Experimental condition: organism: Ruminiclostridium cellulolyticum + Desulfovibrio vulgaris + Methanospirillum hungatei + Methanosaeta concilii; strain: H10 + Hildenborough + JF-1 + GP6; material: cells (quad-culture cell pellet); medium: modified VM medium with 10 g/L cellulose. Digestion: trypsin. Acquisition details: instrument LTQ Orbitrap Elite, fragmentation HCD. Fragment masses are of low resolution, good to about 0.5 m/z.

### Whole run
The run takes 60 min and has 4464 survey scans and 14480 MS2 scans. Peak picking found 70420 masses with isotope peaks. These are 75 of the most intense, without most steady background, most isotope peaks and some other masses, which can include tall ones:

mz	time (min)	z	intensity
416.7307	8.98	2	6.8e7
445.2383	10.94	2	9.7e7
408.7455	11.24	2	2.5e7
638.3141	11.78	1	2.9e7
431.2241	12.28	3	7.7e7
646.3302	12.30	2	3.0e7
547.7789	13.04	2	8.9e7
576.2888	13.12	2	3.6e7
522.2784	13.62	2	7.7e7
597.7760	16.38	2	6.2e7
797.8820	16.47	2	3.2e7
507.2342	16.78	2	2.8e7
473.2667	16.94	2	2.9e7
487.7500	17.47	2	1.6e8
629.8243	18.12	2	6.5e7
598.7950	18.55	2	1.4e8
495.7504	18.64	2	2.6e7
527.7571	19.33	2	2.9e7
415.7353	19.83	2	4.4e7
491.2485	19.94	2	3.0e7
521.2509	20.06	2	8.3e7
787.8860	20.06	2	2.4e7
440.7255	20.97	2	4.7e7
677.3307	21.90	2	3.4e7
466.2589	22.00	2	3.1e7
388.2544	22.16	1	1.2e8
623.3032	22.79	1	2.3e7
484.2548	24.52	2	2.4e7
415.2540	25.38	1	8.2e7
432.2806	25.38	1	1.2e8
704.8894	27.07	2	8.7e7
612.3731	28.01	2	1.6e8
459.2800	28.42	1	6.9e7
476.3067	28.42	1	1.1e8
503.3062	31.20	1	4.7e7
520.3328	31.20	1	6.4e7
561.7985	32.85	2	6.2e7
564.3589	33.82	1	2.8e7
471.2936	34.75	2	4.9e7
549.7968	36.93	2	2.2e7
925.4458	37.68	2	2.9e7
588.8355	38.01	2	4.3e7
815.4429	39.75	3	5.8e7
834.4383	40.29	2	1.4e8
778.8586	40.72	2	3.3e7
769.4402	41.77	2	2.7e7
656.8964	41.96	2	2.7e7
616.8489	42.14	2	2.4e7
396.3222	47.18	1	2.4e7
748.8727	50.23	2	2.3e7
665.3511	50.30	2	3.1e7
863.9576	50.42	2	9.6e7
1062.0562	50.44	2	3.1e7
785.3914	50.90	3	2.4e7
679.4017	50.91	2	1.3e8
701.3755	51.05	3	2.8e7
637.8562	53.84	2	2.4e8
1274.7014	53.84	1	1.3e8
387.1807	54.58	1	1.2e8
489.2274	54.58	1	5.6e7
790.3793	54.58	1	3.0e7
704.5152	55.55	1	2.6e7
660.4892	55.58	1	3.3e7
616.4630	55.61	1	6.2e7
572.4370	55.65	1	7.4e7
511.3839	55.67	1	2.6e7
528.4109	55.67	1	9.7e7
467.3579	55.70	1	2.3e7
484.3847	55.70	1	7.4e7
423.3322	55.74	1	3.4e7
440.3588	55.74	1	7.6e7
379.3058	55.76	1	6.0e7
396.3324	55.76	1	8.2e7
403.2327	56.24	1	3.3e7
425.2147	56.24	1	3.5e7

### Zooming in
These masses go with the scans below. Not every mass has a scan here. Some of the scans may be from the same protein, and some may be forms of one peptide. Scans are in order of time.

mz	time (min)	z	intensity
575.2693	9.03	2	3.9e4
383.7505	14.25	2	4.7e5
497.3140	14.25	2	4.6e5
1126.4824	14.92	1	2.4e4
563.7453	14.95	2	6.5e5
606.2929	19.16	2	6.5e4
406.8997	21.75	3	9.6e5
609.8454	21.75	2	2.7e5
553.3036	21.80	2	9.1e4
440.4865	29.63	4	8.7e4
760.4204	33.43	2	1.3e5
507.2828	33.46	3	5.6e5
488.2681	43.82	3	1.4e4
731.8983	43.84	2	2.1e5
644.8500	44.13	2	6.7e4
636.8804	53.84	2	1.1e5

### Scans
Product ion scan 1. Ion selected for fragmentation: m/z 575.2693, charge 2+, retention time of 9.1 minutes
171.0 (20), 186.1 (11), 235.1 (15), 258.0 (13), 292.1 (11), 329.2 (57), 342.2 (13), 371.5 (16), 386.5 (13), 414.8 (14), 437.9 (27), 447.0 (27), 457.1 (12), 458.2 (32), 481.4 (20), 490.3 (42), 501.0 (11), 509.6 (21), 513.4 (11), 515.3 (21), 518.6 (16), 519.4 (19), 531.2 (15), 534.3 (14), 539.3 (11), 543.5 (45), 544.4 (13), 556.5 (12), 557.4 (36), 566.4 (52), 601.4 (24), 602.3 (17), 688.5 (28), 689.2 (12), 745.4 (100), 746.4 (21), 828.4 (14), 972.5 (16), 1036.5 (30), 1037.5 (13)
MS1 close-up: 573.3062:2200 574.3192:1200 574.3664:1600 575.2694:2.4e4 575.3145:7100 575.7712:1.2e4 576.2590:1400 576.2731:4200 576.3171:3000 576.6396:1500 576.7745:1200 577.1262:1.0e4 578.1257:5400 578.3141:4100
Identified fragments:
| m/z | ion |
|---|---|
| 329.2 | y3 +PGR |
| 601.4 | y6 +GTN |
| 688.5 | y7 +S |
| 745.4 | y8 +G |
| 447.0 | y9^2 +M[Oxidation] |
| 490.3 | y10^2 +S |
| 1036.5 | y11 +G |
| 171.0 | b2 +IG |
| 437.9 | y9-H2O^2 |
| 531.2 | b6-H2O |
| 566.4 | precursor-H2O^2 |
| 746.4 | y8 isotope |
| 1037.5 | y11 isotope |
Candidate peptides:
  IGSM[Oxidation]GSGTNPGR 99%

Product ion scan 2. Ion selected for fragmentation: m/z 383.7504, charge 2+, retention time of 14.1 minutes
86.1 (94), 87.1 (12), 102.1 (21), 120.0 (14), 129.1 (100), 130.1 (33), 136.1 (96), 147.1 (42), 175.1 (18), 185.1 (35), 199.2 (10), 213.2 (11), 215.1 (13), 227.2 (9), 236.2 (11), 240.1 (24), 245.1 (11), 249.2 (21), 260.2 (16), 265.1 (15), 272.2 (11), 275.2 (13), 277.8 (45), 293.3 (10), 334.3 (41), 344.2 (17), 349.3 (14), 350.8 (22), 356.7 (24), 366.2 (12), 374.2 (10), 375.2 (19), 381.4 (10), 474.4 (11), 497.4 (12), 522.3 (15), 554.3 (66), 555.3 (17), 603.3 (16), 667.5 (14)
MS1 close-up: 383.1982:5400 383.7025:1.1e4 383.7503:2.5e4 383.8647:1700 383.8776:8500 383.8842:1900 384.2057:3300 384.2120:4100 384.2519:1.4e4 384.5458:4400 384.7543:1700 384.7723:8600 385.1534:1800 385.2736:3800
Identified fragments:
| m/z | ion |
|---|---|
| 175.1 | y1 +R |
| 272.2 | y2 +P |
| 497.4 | y4 +PK |
| 249.2 | y4^2 |
| 554.3 | y5 +G |
| 277.8 | y5^2 |
| 667.5 | y6 +L |
| 334.3 | y6^2 |
| 213.2 | b2 +VL |
| 349.3 | b4-H2O |
| 185.1 | a2 |
| 86.1 | L/I immonium |
| 555.3 | y5 isotope |
Candidate peptides:
  VLGPKPR 98%

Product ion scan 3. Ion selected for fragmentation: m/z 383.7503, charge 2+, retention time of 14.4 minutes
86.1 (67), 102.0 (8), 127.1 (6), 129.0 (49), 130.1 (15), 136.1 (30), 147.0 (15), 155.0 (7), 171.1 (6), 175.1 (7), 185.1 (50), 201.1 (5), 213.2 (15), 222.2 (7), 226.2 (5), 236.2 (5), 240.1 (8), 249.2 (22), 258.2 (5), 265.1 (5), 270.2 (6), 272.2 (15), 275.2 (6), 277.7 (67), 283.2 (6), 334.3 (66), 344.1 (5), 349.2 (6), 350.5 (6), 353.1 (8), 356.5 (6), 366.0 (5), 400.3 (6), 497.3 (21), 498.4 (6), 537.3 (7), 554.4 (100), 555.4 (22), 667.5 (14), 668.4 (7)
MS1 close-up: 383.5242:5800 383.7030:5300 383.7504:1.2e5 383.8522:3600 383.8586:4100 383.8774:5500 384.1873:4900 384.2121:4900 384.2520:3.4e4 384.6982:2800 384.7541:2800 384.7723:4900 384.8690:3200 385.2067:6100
Same precursor as scan 2 and at about the same time. Recurring here: that scan's y1, y2, y4, y4^2, y5, y5^2, y6 and y6^2.
Identified fragments:
| m/z | ion |
|---|---|
| 175.1 | y1 +R |
| 272.2 | y2 +P |
| 400.3 | y3 +K |
| 497.3 | y4 +P |
| 249.2 | y4^2 |
| 554.4 | y5 +G |
| 277.7 | y5^2 |
| 667.5 | y6 +L |
| 334.3 | y6^2 |
| 213.2 | b2 +VL |
| 270.2 | b3 +G |
| 537.3 | y5-NH3 |
| 349.2 | b4-H2O |
| 185.1 | a2 |
| 86.1 | L/I immonium |
| 498.4 | y4 isotope |
| 555.4 | y5 isotope |
| 668.4 | y6 isotope |
Candidate peptides:
  VLGPKPR 99%

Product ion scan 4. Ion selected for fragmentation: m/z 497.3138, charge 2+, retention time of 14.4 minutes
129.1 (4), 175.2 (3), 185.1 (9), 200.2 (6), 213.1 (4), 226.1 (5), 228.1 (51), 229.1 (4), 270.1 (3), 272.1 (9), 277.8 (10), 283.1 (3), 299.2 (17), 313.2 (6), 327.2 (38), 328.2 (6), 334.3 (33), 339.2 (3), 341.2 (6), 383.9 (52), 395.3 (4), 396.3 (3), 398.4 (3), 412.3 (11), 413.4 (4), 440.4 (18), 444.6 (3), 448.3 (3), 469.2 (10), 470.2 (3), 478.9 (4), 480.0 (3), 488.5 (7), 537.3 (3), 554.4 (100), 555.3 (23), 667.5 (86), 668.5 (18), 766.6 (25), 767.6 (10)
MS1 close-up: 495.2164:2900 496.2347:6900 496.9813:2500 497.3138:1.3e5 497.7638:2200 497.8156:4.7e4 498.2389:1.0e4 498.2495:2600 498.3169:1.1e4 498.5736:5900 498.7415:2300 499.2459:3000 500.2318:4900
Against scan 2, the neutral mass is about 227.13 Da heavier. The two peak together, so the shorter may have broken off the longer in the ion source. The peaks in common include that scan's y1, y2, y5, y5^2, y6 and y6^2.
Identified fragments:
| m/z | ion |
|---|---|
| 175.2 | y1 +R |
| 272.1 | y2 +P |
| 554.4 | y5 +GPK |
| 277.8 | y5^2 |
| 667.5 | y6 +L |
| 334.3 | y6^2 |
| 766.6 | y7 +V |
| 383.9 | y7^2 |
| 469.2 | y9^2 +GI |
| 228.1 | b3 +GGI |
| 327.2 | b4 +V |
| 537.3 | y5-NH3 |
| 200.2 | a3 |
| 299.2 | a4 |
| 412.3 | a5 |
| 440.4 | b5 or y8^2 |
| 488.5 | precursor-H2O^2 |
| 555.3 | y5 isotope |
| 668.5 | y6 isotope |
| 767.6 | y7 isotope |
Candidate peptides:
  GGIVLGPKPR 99%

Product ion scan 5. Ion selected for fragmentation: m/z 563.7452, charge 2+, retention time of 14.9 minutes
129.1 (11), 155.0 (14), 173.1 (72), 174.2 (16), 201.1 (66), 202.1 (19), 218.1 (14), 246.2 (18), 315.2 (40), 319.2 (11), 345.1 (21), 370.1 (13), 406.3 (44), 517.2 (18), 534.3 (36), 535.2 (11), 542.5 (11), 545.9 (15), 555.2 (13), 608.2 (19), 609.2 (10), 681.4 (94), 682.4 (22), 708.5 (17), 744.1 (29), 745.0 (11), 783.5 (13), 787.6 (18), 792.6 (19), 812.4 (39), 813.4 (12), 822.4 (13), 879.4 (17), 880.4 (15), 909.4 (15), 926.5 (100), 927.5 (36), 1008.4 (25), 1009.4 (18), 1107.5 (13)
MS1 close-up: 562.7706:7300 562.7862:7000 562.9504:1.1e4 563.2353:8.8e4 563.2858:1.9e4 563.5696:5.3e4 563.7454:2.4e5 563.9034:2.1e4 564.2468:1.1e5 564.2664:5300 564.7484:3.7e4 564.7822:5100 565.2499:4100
Identified fragments:
| m/z | ion |
|---|---|
| 319.2 | y3 +GDK |
| 406.3 | y4 +S |
| 534.3 | y5 +Q |
| 681.4 | y6 +F |
| 812.4 | y7 +M |
| 926.5 | y8 +N |
| 201.1 | b2 +AE |
| 315.2 | b3 +N |
| 129.1 | y1-H2O |
| 517.2 | y5-NH3 |
| 909.4 | y8-NH3 |
| 173.1 | a2 |
| 535.2 | y5 isotope |
| 682.4 | y6 isotope |
| 813.4 | y7 isotope |
| 927.5 | y8 isotope |
Candidate peptides:
  AENMFQSGDK 99%

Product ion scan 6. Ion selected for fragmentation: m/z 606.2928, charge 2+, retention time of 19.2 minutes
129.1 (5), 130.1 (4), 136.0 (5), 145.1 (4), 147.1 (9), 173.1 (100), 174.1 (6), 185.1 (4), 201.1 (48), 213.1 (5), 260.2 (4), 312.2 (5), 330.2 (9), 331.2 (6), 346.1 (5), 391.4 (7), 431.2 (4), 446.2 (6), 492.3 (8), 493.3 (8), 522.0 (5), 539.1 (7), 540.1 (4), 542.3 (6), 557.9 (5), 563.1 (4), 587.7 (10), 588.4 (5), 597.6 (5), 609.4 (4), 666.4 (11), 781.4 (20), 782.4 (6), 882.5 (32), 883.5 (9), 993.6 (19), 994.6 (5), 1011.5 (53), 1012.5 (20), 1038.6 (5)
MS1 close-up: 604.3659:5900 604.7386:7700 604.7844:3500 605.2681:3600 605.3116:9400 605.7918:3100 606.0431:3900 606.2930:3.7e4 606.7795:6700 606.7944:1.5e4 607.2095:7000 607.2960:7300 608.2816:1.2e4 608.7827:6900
Identified fragments:
| m/z | ion |
|---|---|
| 147.1 | y1 +K |
| 260.2 | y2 +I |
| 446.2 | y4 +DA |
| 609.4 | y5 +Y |
| 666.4 | y6 +G |
| 781.4 | y7 +D |
| 391.4 | y7^2 |
| 882.5 | y8 +T |
| 1011.5 | y9 +E |
| 201.1 | b2 +TV |
| 330.2 | b3 +E |
| 431.2 | b4 +T |
| 129.1 | y1-H2O |
| 993.6 | y9-H2O |
| 312.2 | b3-H2O |
| 173.1 | a2 |
| 136.0 | Y immonium |
| 782.4 | y7 isotope |
| 883.5 | y8 isotope |
| 994.6 | y9-H2O isotope |
| 1012.5 | y9 isotope |
Candidate peptides:
  TVETDGYDAIK 99%

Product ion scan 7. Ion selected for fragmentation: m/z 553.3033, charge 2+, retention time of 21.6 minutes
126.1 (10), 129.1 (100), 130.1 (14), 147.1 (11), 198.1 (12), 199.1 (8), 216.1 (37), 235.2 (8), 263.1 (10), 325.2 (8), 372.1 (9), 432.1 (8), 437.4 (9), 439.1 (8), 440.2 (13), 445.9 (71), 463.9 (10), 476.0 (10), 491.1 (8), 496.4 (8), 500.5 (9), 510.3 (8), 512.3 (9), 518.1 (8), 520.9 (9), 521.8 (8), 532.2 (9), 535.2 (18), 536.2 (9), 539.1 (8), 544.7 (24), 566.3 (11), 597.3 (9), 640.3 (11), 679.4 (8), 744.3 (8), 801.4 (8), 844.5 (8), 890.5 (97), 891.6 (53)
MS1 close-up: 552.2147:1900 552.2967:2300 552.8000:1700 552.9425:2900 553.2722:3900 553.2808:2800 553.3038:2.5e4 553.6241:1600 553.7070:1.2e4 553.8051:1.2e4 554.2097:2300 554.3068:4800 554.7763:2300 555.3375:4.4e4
Identified fragments:
| m/z | ion |
|---|---|
| 147.1 | y1 +K |
| 566.3 | y5 |
| 679.4 | y6 +L |
| 890.5 | y8 +PN |
| 445.9 | y8^2 |
| 216.1 | b2 +SK |
| 597.3 | b6 |
| 129.1 | y1-H2O |
| 198.1 | b2-H2O |
| 512.3 | a5 |
| 844.5 | a8 |
| 891.6 | y8 isotope |
Candidate peptides:
  SKPNLGQFSK 99%

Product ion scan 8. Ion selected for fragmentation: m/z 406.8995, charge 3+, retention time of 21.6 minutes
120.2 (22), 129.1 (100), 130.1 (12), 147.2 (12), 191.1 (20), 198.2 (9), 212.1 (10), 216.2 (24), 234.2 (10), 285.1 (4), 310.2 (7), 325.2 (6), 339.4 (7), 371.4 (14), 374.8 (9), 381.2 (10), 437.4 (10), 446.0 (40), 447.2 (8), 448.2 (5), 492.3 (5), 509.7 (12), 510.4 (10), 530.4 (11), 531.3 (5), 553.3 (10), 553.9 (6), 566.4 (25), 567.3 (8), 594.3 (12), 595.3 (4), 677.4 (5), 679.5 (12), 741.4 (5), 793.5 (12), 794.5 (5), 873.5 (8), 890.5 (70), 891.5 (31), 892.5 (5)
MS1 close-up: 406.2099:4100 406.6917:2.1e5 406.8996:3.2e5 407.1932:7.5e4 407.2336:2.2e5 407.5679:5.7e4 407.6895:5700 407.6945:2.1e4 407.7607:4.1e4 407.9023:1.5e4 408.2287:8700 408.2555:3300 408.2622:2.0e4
Compared with scan 7, the neutral mass is about 113.08 Da heavier. The peaks in common include scan 7's y1, y5, y6, y8 and y8^2.
Identified fragments:
| m/z | ion |
|---|---|
| 147.2 | y1 +K |
| 234.2 | y2 +S |
| 381.2 | y3 +F |
| 191.1 | y3^2 |
| 566.4 | y5 +GQ |
| 679.5 | y6 +L |
| 793.5 | y7 +N |
| 890.5 | y8 +P |
| 446.0 | y8^2 |
| 509.7 | y9^2 +K |
| 553.3 | y10^2 +S |
| 129.1 | y1-H2O |
| 216.2 | y2-H2O |
| 492.3 | y4-NH3 |
| 873.5 | y8-NH3 |
| 120.2 | F immonium |
| 567.3 | y5 isotope |
| 794.5 | y7 isotope |
| 891.5 | y8 isotope |
Candidate peptides:
  LSKPNLGQFSK 99%

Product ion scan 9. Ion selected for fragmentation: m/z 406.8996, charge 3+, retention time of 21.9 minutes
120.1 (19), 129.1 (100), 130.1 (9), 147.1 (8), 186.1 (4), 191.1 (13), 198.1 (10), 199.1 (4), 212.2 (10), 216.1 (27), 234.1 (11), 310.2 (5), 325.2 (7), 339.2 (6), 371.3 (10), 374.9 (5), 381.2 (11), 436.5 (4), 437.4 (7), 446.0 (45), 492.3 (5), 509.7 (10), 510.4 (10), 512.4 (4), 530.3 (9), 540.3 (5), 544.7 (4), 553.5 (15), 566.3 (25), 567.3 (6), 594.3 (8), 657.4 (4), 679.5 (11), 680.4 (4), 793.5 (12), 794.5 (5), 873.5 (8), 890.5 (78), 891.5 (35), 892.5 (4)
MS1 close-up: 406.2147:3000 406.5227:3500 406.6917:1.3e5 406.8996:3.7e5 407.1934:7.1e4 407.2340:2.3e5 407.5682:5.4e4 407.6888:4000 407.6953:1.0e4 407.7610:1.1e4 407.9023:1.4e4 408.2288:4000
Same precursor as scan 8 and at about the same time. The peaks in common include scan 8's y3^2, y5, y6, y7, y8, y8^2, y9^2 and y10^2.
Identified fragments:
| m/z | ion |
|---|---|
| 147.1 | y1 +K |
| 234.1 | y2 +S |
| 381.2 | y3 +F |
| 191.1 | y3^2 |
| 566.3 | y5 +GQ |
| 679.5 | y6 +L |
| 793.5 | y7 +N |
| 890.5 | y8 +P |
| 446.0 | y8^2 |
| 509.7 | y9^2 +K |
| 553.5 | y10^2 +S |
| 540.3 | b5 |
| 129.1 | y1-H2O |
| 216.1 | y2-H2O |
| 492.3 | y4-NH3 |
| 873.5 | y8-NH3 |
| 120.1 | F immonium |
| 567.3 | y5 isotope |
| 680.4 | y6 isotope |
| 794.5 | y7 isotope |
| 891.5 | y8 isotope |
Candidate peptides:
  LSKPNLGQFSK 99%

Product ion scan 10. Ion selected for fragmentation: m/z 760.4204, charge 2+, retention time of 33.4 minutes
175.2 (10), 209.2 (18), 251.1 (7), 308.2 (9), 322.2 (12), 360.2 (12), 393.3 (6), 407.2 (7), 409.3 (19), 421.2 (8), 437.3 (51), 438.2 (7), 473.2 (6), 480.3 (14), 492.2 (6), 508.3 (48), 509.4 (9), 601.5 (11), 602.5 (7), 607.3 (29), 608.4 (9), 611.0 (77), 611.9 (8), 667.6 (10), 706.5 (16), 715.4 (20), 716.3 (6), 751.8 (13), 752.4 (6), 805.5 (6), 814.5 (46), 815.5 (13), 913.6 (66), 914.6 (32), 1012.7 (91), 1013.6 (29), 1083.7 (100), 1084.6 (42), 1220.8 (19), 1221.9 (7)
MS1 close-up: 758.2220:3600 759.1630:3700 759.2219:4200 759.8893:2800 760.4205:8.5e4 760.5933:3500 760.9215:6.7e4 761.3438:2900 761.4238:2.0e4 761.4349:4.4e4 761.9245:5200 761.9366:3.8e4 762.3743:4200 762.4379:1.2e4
Identified fragments:
| m/z | ion |
|---|---|
| 175.2 | y1 +R |
| 360.2 | y3 +AN |
| 473.2 | y4 +L |
| 601.5 | y5 +Q |
| 715.4 | y6 +N |
| 814.5 | y7 +V |
| 913.6 | y8 +V |
| 1012.7 | y9 +V |
| 1083.7 | y10 +A |
| 1220.8 | y11 +H |
| 611.0 | y11^2 |
| 667.6 | y12^2 +L |
| 437.3 | b4 |
| 508.3 | b5 +A |
| 607.3 | b6 +V |
| 706.5 | b7 +V |
| 805.5 | b8 +V |
| 409.3 | a4 |
| 480.3 | a5 |
| 751.8 | precursor-H2O^2 |
| 438.2 | b4 isotope |
| 509.4 | b5 isotope |
| 608.4 | b6 isotope |
| 716.3 | y6 isotope |
| 815.5 | y7 isotope |
| 914.6 | y8 isotope |
| 1013.6 | y9 isotope |
| 1084.6 | y10 isotope |
| 1221.9 | y11 isotope |
Candidate peptides:
  DALHAVVVNQLANR 99%

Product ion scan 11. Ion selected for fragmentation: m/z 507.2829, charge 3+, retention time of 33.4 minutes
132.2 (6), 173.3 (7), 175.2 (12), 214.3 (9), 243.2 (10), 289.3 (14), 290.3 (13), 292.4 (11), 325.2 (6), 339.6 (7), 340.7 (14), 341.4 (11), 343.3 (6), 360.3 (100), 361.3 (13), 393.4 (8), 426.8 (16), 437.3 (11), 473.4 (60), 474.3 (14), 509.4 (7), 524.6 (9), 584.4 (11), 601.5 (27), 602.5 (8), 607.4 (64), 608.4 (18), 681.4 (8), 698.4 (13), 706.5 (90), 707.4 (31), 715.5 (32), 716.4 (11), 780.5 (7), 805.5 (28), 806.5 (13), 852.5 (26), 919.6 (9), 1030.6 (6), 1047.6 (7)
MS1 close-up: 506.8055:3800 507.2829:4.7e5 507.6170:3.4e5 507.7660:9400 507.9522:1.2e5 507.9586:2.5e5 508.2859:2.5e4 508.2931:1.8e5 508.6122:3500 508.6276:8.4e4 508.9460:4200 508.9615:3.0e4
The same neutral mass as scan 10, in a different charge state and at about the same time. The peaks in common include that scan's b6, b7, b8, y1, y3, y4, y5 and y6.
Identified fragments:
| m/z | ion |
|---|---|
| 175.2 | y1 +R |
| 289.3 | y2 +N |
| 360.3 | y3 +A |
| 473.4 | y4 +L |
| 601.5 | y5 +Q |
| 715.5 | y6 +N |
| 437.3 | b4 |
| 607.4 | b6 +AV |
| 706.5 | b7 +V |
| 805.5 | b8 +V |
| 919.6 | b9 +N |
| 1047.6 | b10 +Q |
| 524.6 | b10^2 |
| 343.3 | y3-NH3 |
| 584.4 | y5-NH3 |
| 698.4 | y6-NH3 |
| 1030.6 | b10-NH3 |
| 361.3 | y3 isotope |
| 474.3 | y4 isotope |
| 602.5 | y5 isotope |
| 608.4 | b6 isotope |
| 707.4 | b7 isotope |
| 716.4 | y6 isotope |
| 806.5 | b8 isotope |
Candidate peptides:
  DALHAVVVNQLANR 99%

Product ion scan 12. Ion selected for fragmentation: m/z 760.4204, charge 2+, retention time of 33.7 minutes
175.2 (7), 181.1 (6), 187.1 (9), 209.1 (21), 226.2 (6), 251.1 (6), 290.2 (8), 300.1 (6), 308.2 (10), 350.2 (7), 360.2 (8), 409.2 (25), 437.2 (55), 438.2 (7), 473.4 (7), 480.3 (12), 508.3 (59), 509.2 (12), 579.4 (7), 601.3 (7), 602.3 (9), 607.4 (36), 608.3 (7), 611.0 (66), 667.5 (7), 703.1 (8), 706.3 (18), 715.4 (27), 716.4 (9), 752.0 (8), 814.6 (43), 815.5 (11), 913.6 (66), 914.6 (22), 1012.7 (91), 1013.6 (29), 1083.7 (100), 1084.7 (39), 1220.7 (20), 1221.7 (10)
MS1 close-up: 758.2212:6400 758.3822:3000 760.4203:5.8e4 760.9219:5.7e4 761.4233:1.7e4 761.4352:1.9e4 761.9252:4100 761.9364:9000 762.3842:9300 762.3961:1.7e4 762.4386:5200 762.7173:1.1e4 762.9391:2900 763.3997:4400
The same precursor as scan 10 and at about the same time. Recurring here: that scan's y6, y7, y8, y9, y10, y11, y11^2 and y12^2.
Identified fragments:
| m/z | ion |
|---|---|
| 175.2 | y1 +R |
| 360.2 | y3 +AN |
| 473.4 | y4 +L |
| 601.3 | y5 +Q |
| 715.4 | y6 +N |
| 814.6 | y7 +V |
| 913.6 | y8 +V |
| 1012.7 | y9 +V |
| 1083.7 | y10 +A |
| 1220.7 | y11 +H |
| 611.0 | y11^2 |
| 667.5 | y12^2 +L |
| 703.1 | y13^2 +A |
| 187.1 | b2 +DA |
| 300.1 | b3 +L |
| 437.2 | b4 +H |
| 508.3 | b5 +A |
| 607.4 | b6 +V |
| 706.3 | b7 +V |
| 409.2 | a4 |
| 480.3 | a5 |
| 579.4 | a6 |
| 438.2 | b4 isotope |
| 509.2 | b5 isotope |
| 608.3 | b6 isotope |
| 716.4 | y6 isotope |
| 815.5 | y7 isotope |
| 914.6 | y8 isotope |
| 1013.6 | y9 isotope |
| 1084.7 | y10 isotope |
| 1221.7 | y11 isotope |
Candidate peptides:
  DALHAVVVNQLANR 99%

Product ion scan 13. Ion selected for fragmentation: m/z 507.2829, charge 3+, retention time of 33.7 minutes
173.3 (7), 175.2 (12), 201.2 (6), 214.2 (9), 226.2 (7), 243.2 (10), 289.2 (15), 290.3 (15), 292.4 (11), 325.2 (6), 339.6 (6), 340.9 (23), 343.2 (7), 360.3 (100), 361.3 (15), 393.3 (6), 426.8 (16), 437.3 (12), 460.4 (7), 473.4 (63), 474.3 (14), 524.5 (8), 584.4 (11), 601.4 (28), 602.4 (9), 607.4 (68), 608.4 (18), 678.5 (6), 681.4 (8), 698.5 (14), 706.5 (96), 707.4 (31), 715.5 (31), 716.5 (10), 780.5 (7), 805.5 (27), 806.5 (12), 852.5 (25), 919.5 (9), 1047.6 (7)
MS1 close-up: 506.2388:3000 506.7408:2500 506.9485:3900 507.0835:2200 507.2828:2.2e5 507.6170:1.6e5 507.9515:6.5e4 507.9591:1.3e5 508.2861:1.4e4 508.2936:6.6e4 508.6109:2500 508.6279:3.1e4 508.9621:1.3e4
The same precursor as scan 11 and at about the same time. Recurring here: that scan's b10, b10^2, y1, y2, y3, y4, y5 and y6.
Identified fragments:
| m/z | ion |
|---|---|
| 175.2 | y1 +R |
| 289.2 | y2 +N |
| 360.3 | y3 +A |
| 473.4 | y4 +L |
| 601.4 | y5 +Q |
| 715.5 | y6 +N |
| 437.3 | b4 |
| 607.4 | b6 +AV |
| 706.5 | b7 +V |
| 805.5 | b8 +V |
| 919.5 | b9 +N |
| 460.4 | b9^2 |
| 1047.6 | b10 +Q |
| 524.5 | b10^2 |
| 343.2 | y3-NH3 |
| 584.4 | y5-NH3 |
| 698.5 | y6-NH3 |
| 678.5 | a7 |
| 361.3 | y3 isotope |
| 474.3 | y4 isotope |
| 602.4 | y5 isotope |
| 608.4 | b6 isotope |
| 707.4 | b7 isotope |
| 716.5 | y6 isotope |
| 806.5 | b8 isotope |
Candidate peptides:
  DALHAVVVNQLANR 99%

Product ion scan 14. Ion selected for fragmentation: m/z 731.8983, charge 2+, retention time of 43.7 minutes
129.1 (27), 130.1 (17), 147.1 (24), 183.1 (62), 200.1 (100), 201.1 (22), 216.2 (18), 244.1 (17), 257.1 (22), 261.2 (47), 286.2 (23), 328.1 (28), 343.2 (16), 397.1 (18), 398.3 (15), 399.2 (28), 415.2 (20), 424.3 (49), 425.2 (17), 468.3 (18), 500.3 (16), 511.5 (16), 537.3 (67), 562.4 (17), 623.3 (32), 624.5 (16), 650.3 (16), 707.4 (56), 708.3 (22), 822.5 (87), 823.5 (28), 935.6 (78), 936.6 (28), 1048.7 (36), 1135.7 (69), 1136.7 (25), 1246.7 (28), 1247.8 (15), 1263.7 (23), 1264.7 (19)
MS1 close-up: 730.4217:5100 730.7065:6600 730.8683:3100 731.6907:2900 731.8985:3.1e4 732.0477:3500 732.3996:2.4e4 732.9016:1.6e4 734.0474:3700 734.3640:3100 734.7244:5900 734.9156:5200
Identified fragments:
| m/z | ion |
|---|---|
| 147.1 | y1 +K |
| 261.2 | y2 +N |
| 424.3 | y3 +Y |
| 537.3 | y4 +L |
| 650.3 | y5 +I |
| 707.4 | y6 +G |
| 822.5 | y7 +D |
| 935.6 | y8 +I |
| 468.3 | y8^2 |
| 1048.7 | y9 +L |
| 1135.7 | y10 +S |
| 1263.7 | y11 +Q |
| 200.1 | b2 +AQ |
| 328.1 | b3 +Q |
| 415.2 | b4 +S |
| 129.1 | y1-H2O |
| 244.1 | y2-NH3 |
| 1246.7 | y11-NH3 |
| 183.1 | b2-NH3 |
| 397.1 | b4-H2O |
| 623.3 | b6-H2O |
| 500.3 | a5 |
| 425.2 | y3 isotope |
| 624.5 | b6-H2O isotope |
| 708.3 | y6 isotope |
| 823.5 | y7 isotope |
| 936.6 | y8 isotope |
| 1136.7 | y10 isotope |
| 1247.8 | y11-NH3 isotope |
| 1264.7 | y11 isotope |
Candidate peptides:
  AQQSLIDGILYNK 99%

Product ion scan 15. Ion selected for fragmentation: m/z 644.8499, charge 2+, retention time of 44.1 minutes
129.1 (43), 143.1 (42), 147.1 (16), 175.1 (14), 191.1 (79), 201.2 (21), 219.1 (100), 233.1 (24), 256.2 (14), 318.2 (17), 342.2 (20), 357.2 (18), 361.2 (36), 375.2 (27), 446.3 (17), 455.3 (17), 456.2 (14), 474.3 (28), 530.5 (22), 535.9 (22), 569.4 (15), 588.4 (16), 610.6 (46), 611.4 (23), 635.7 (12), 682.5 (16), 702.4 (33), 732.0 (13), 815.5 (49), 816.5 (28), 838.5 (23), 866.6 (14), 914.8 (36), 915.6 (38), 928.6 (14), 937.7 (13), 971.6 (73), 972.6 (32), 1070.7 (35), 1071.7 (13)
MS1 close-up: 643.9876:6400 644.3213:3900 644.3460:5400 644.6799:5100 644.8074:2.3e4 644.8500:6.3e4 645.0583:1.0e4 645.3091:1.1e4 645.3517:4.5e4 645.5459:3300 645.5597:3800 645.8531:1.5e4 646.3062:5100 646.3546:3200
Identified fragments:
| m/z | ion |
|---|---|
| 233.1 | y2 +VD |
| 361.2 | y3 +K |
| 588.4 | y5 +NL |
| 702.4 | y6 +N |
| 815.5 | y7 +L |
| 971.6 | y9 +GV |
| 1070.7 | y10 +V |
| 535.9 | y10^2 |
| 219.1 | b2 +SM |
| 318.2 | b3 +V |
| 375.2 | b4 +G |
| 928.6 | b9 |
| 201.2 | b2-H2O |
| 357.2 | b4-H2O |
| 191.1 | a2 |
| 446.3 | a5 |
| 474.3 | b5 or y4 |
| 569.4 | b6-H2O or b11-H2O^2 |
| 816.5 | y7 isotope |
| 972.6 | y9 isotope |
| 1071.7 | y10 isotope |
Candidate peptides:
  SMVGVLNNLKVD 99%

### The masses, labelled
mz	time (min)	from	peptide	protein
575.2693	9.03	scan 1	IGSM[Oxidation]GSGTNPGR	rplC
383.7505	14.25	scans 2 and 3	VLGPKPR	rplD
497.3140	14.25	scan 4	GGIVLGPKPR	rplD
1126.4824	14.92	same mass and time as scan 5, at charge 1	AENMFQSGDK	rplC
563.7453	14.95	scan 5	AENMFQSGDK	rplC
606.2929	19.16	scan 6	TVETDGYDAIK	rplC
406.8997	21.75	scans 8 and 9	LSKPNLGQFSK	rplC
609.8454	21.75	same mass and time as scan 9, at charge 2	LSKPNLGQFSK	rplC
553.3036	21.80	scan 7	SKPNLGQFSK	rplC
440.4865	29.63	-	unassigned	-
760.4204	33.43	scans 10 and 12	DALHAVVVNQLANR	rplD
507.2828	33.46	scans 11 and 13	DALHAVVVNQLANR	rplD
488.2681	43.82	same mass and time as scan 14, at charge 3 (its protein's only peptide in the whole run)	AQQSLIDGILYNK	Transcriptional regulator, CdaR (B8I8A2) (rests on one peptide)
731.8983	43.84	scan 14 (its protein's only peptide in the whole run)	AQQSLIDGILYNK	Transcriptional regulator, CdaR (B8I8A2) (rests on one peptide)
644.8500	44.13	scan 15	SMVGVLNNLKVD	rplD
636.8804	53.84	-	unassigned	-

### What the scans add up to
- Scans 1, 5, 6, 7, 8 and 9: 5 peptides of Large ribosomal subunit protein uL3 (rplC, B8I7X9). These scans cover residues 40-50, 61-71, 99-108 and 144-155 of its 212 residues.
- Scans 2, 3, 4, 10, 11, 12, 13 and 15: 4 peptides of Large ribosomal subunit protein uL4 (rplD, B8I7Y0). These scans cover residues 31-44, 86-95 and 138-149 of its 207 residues.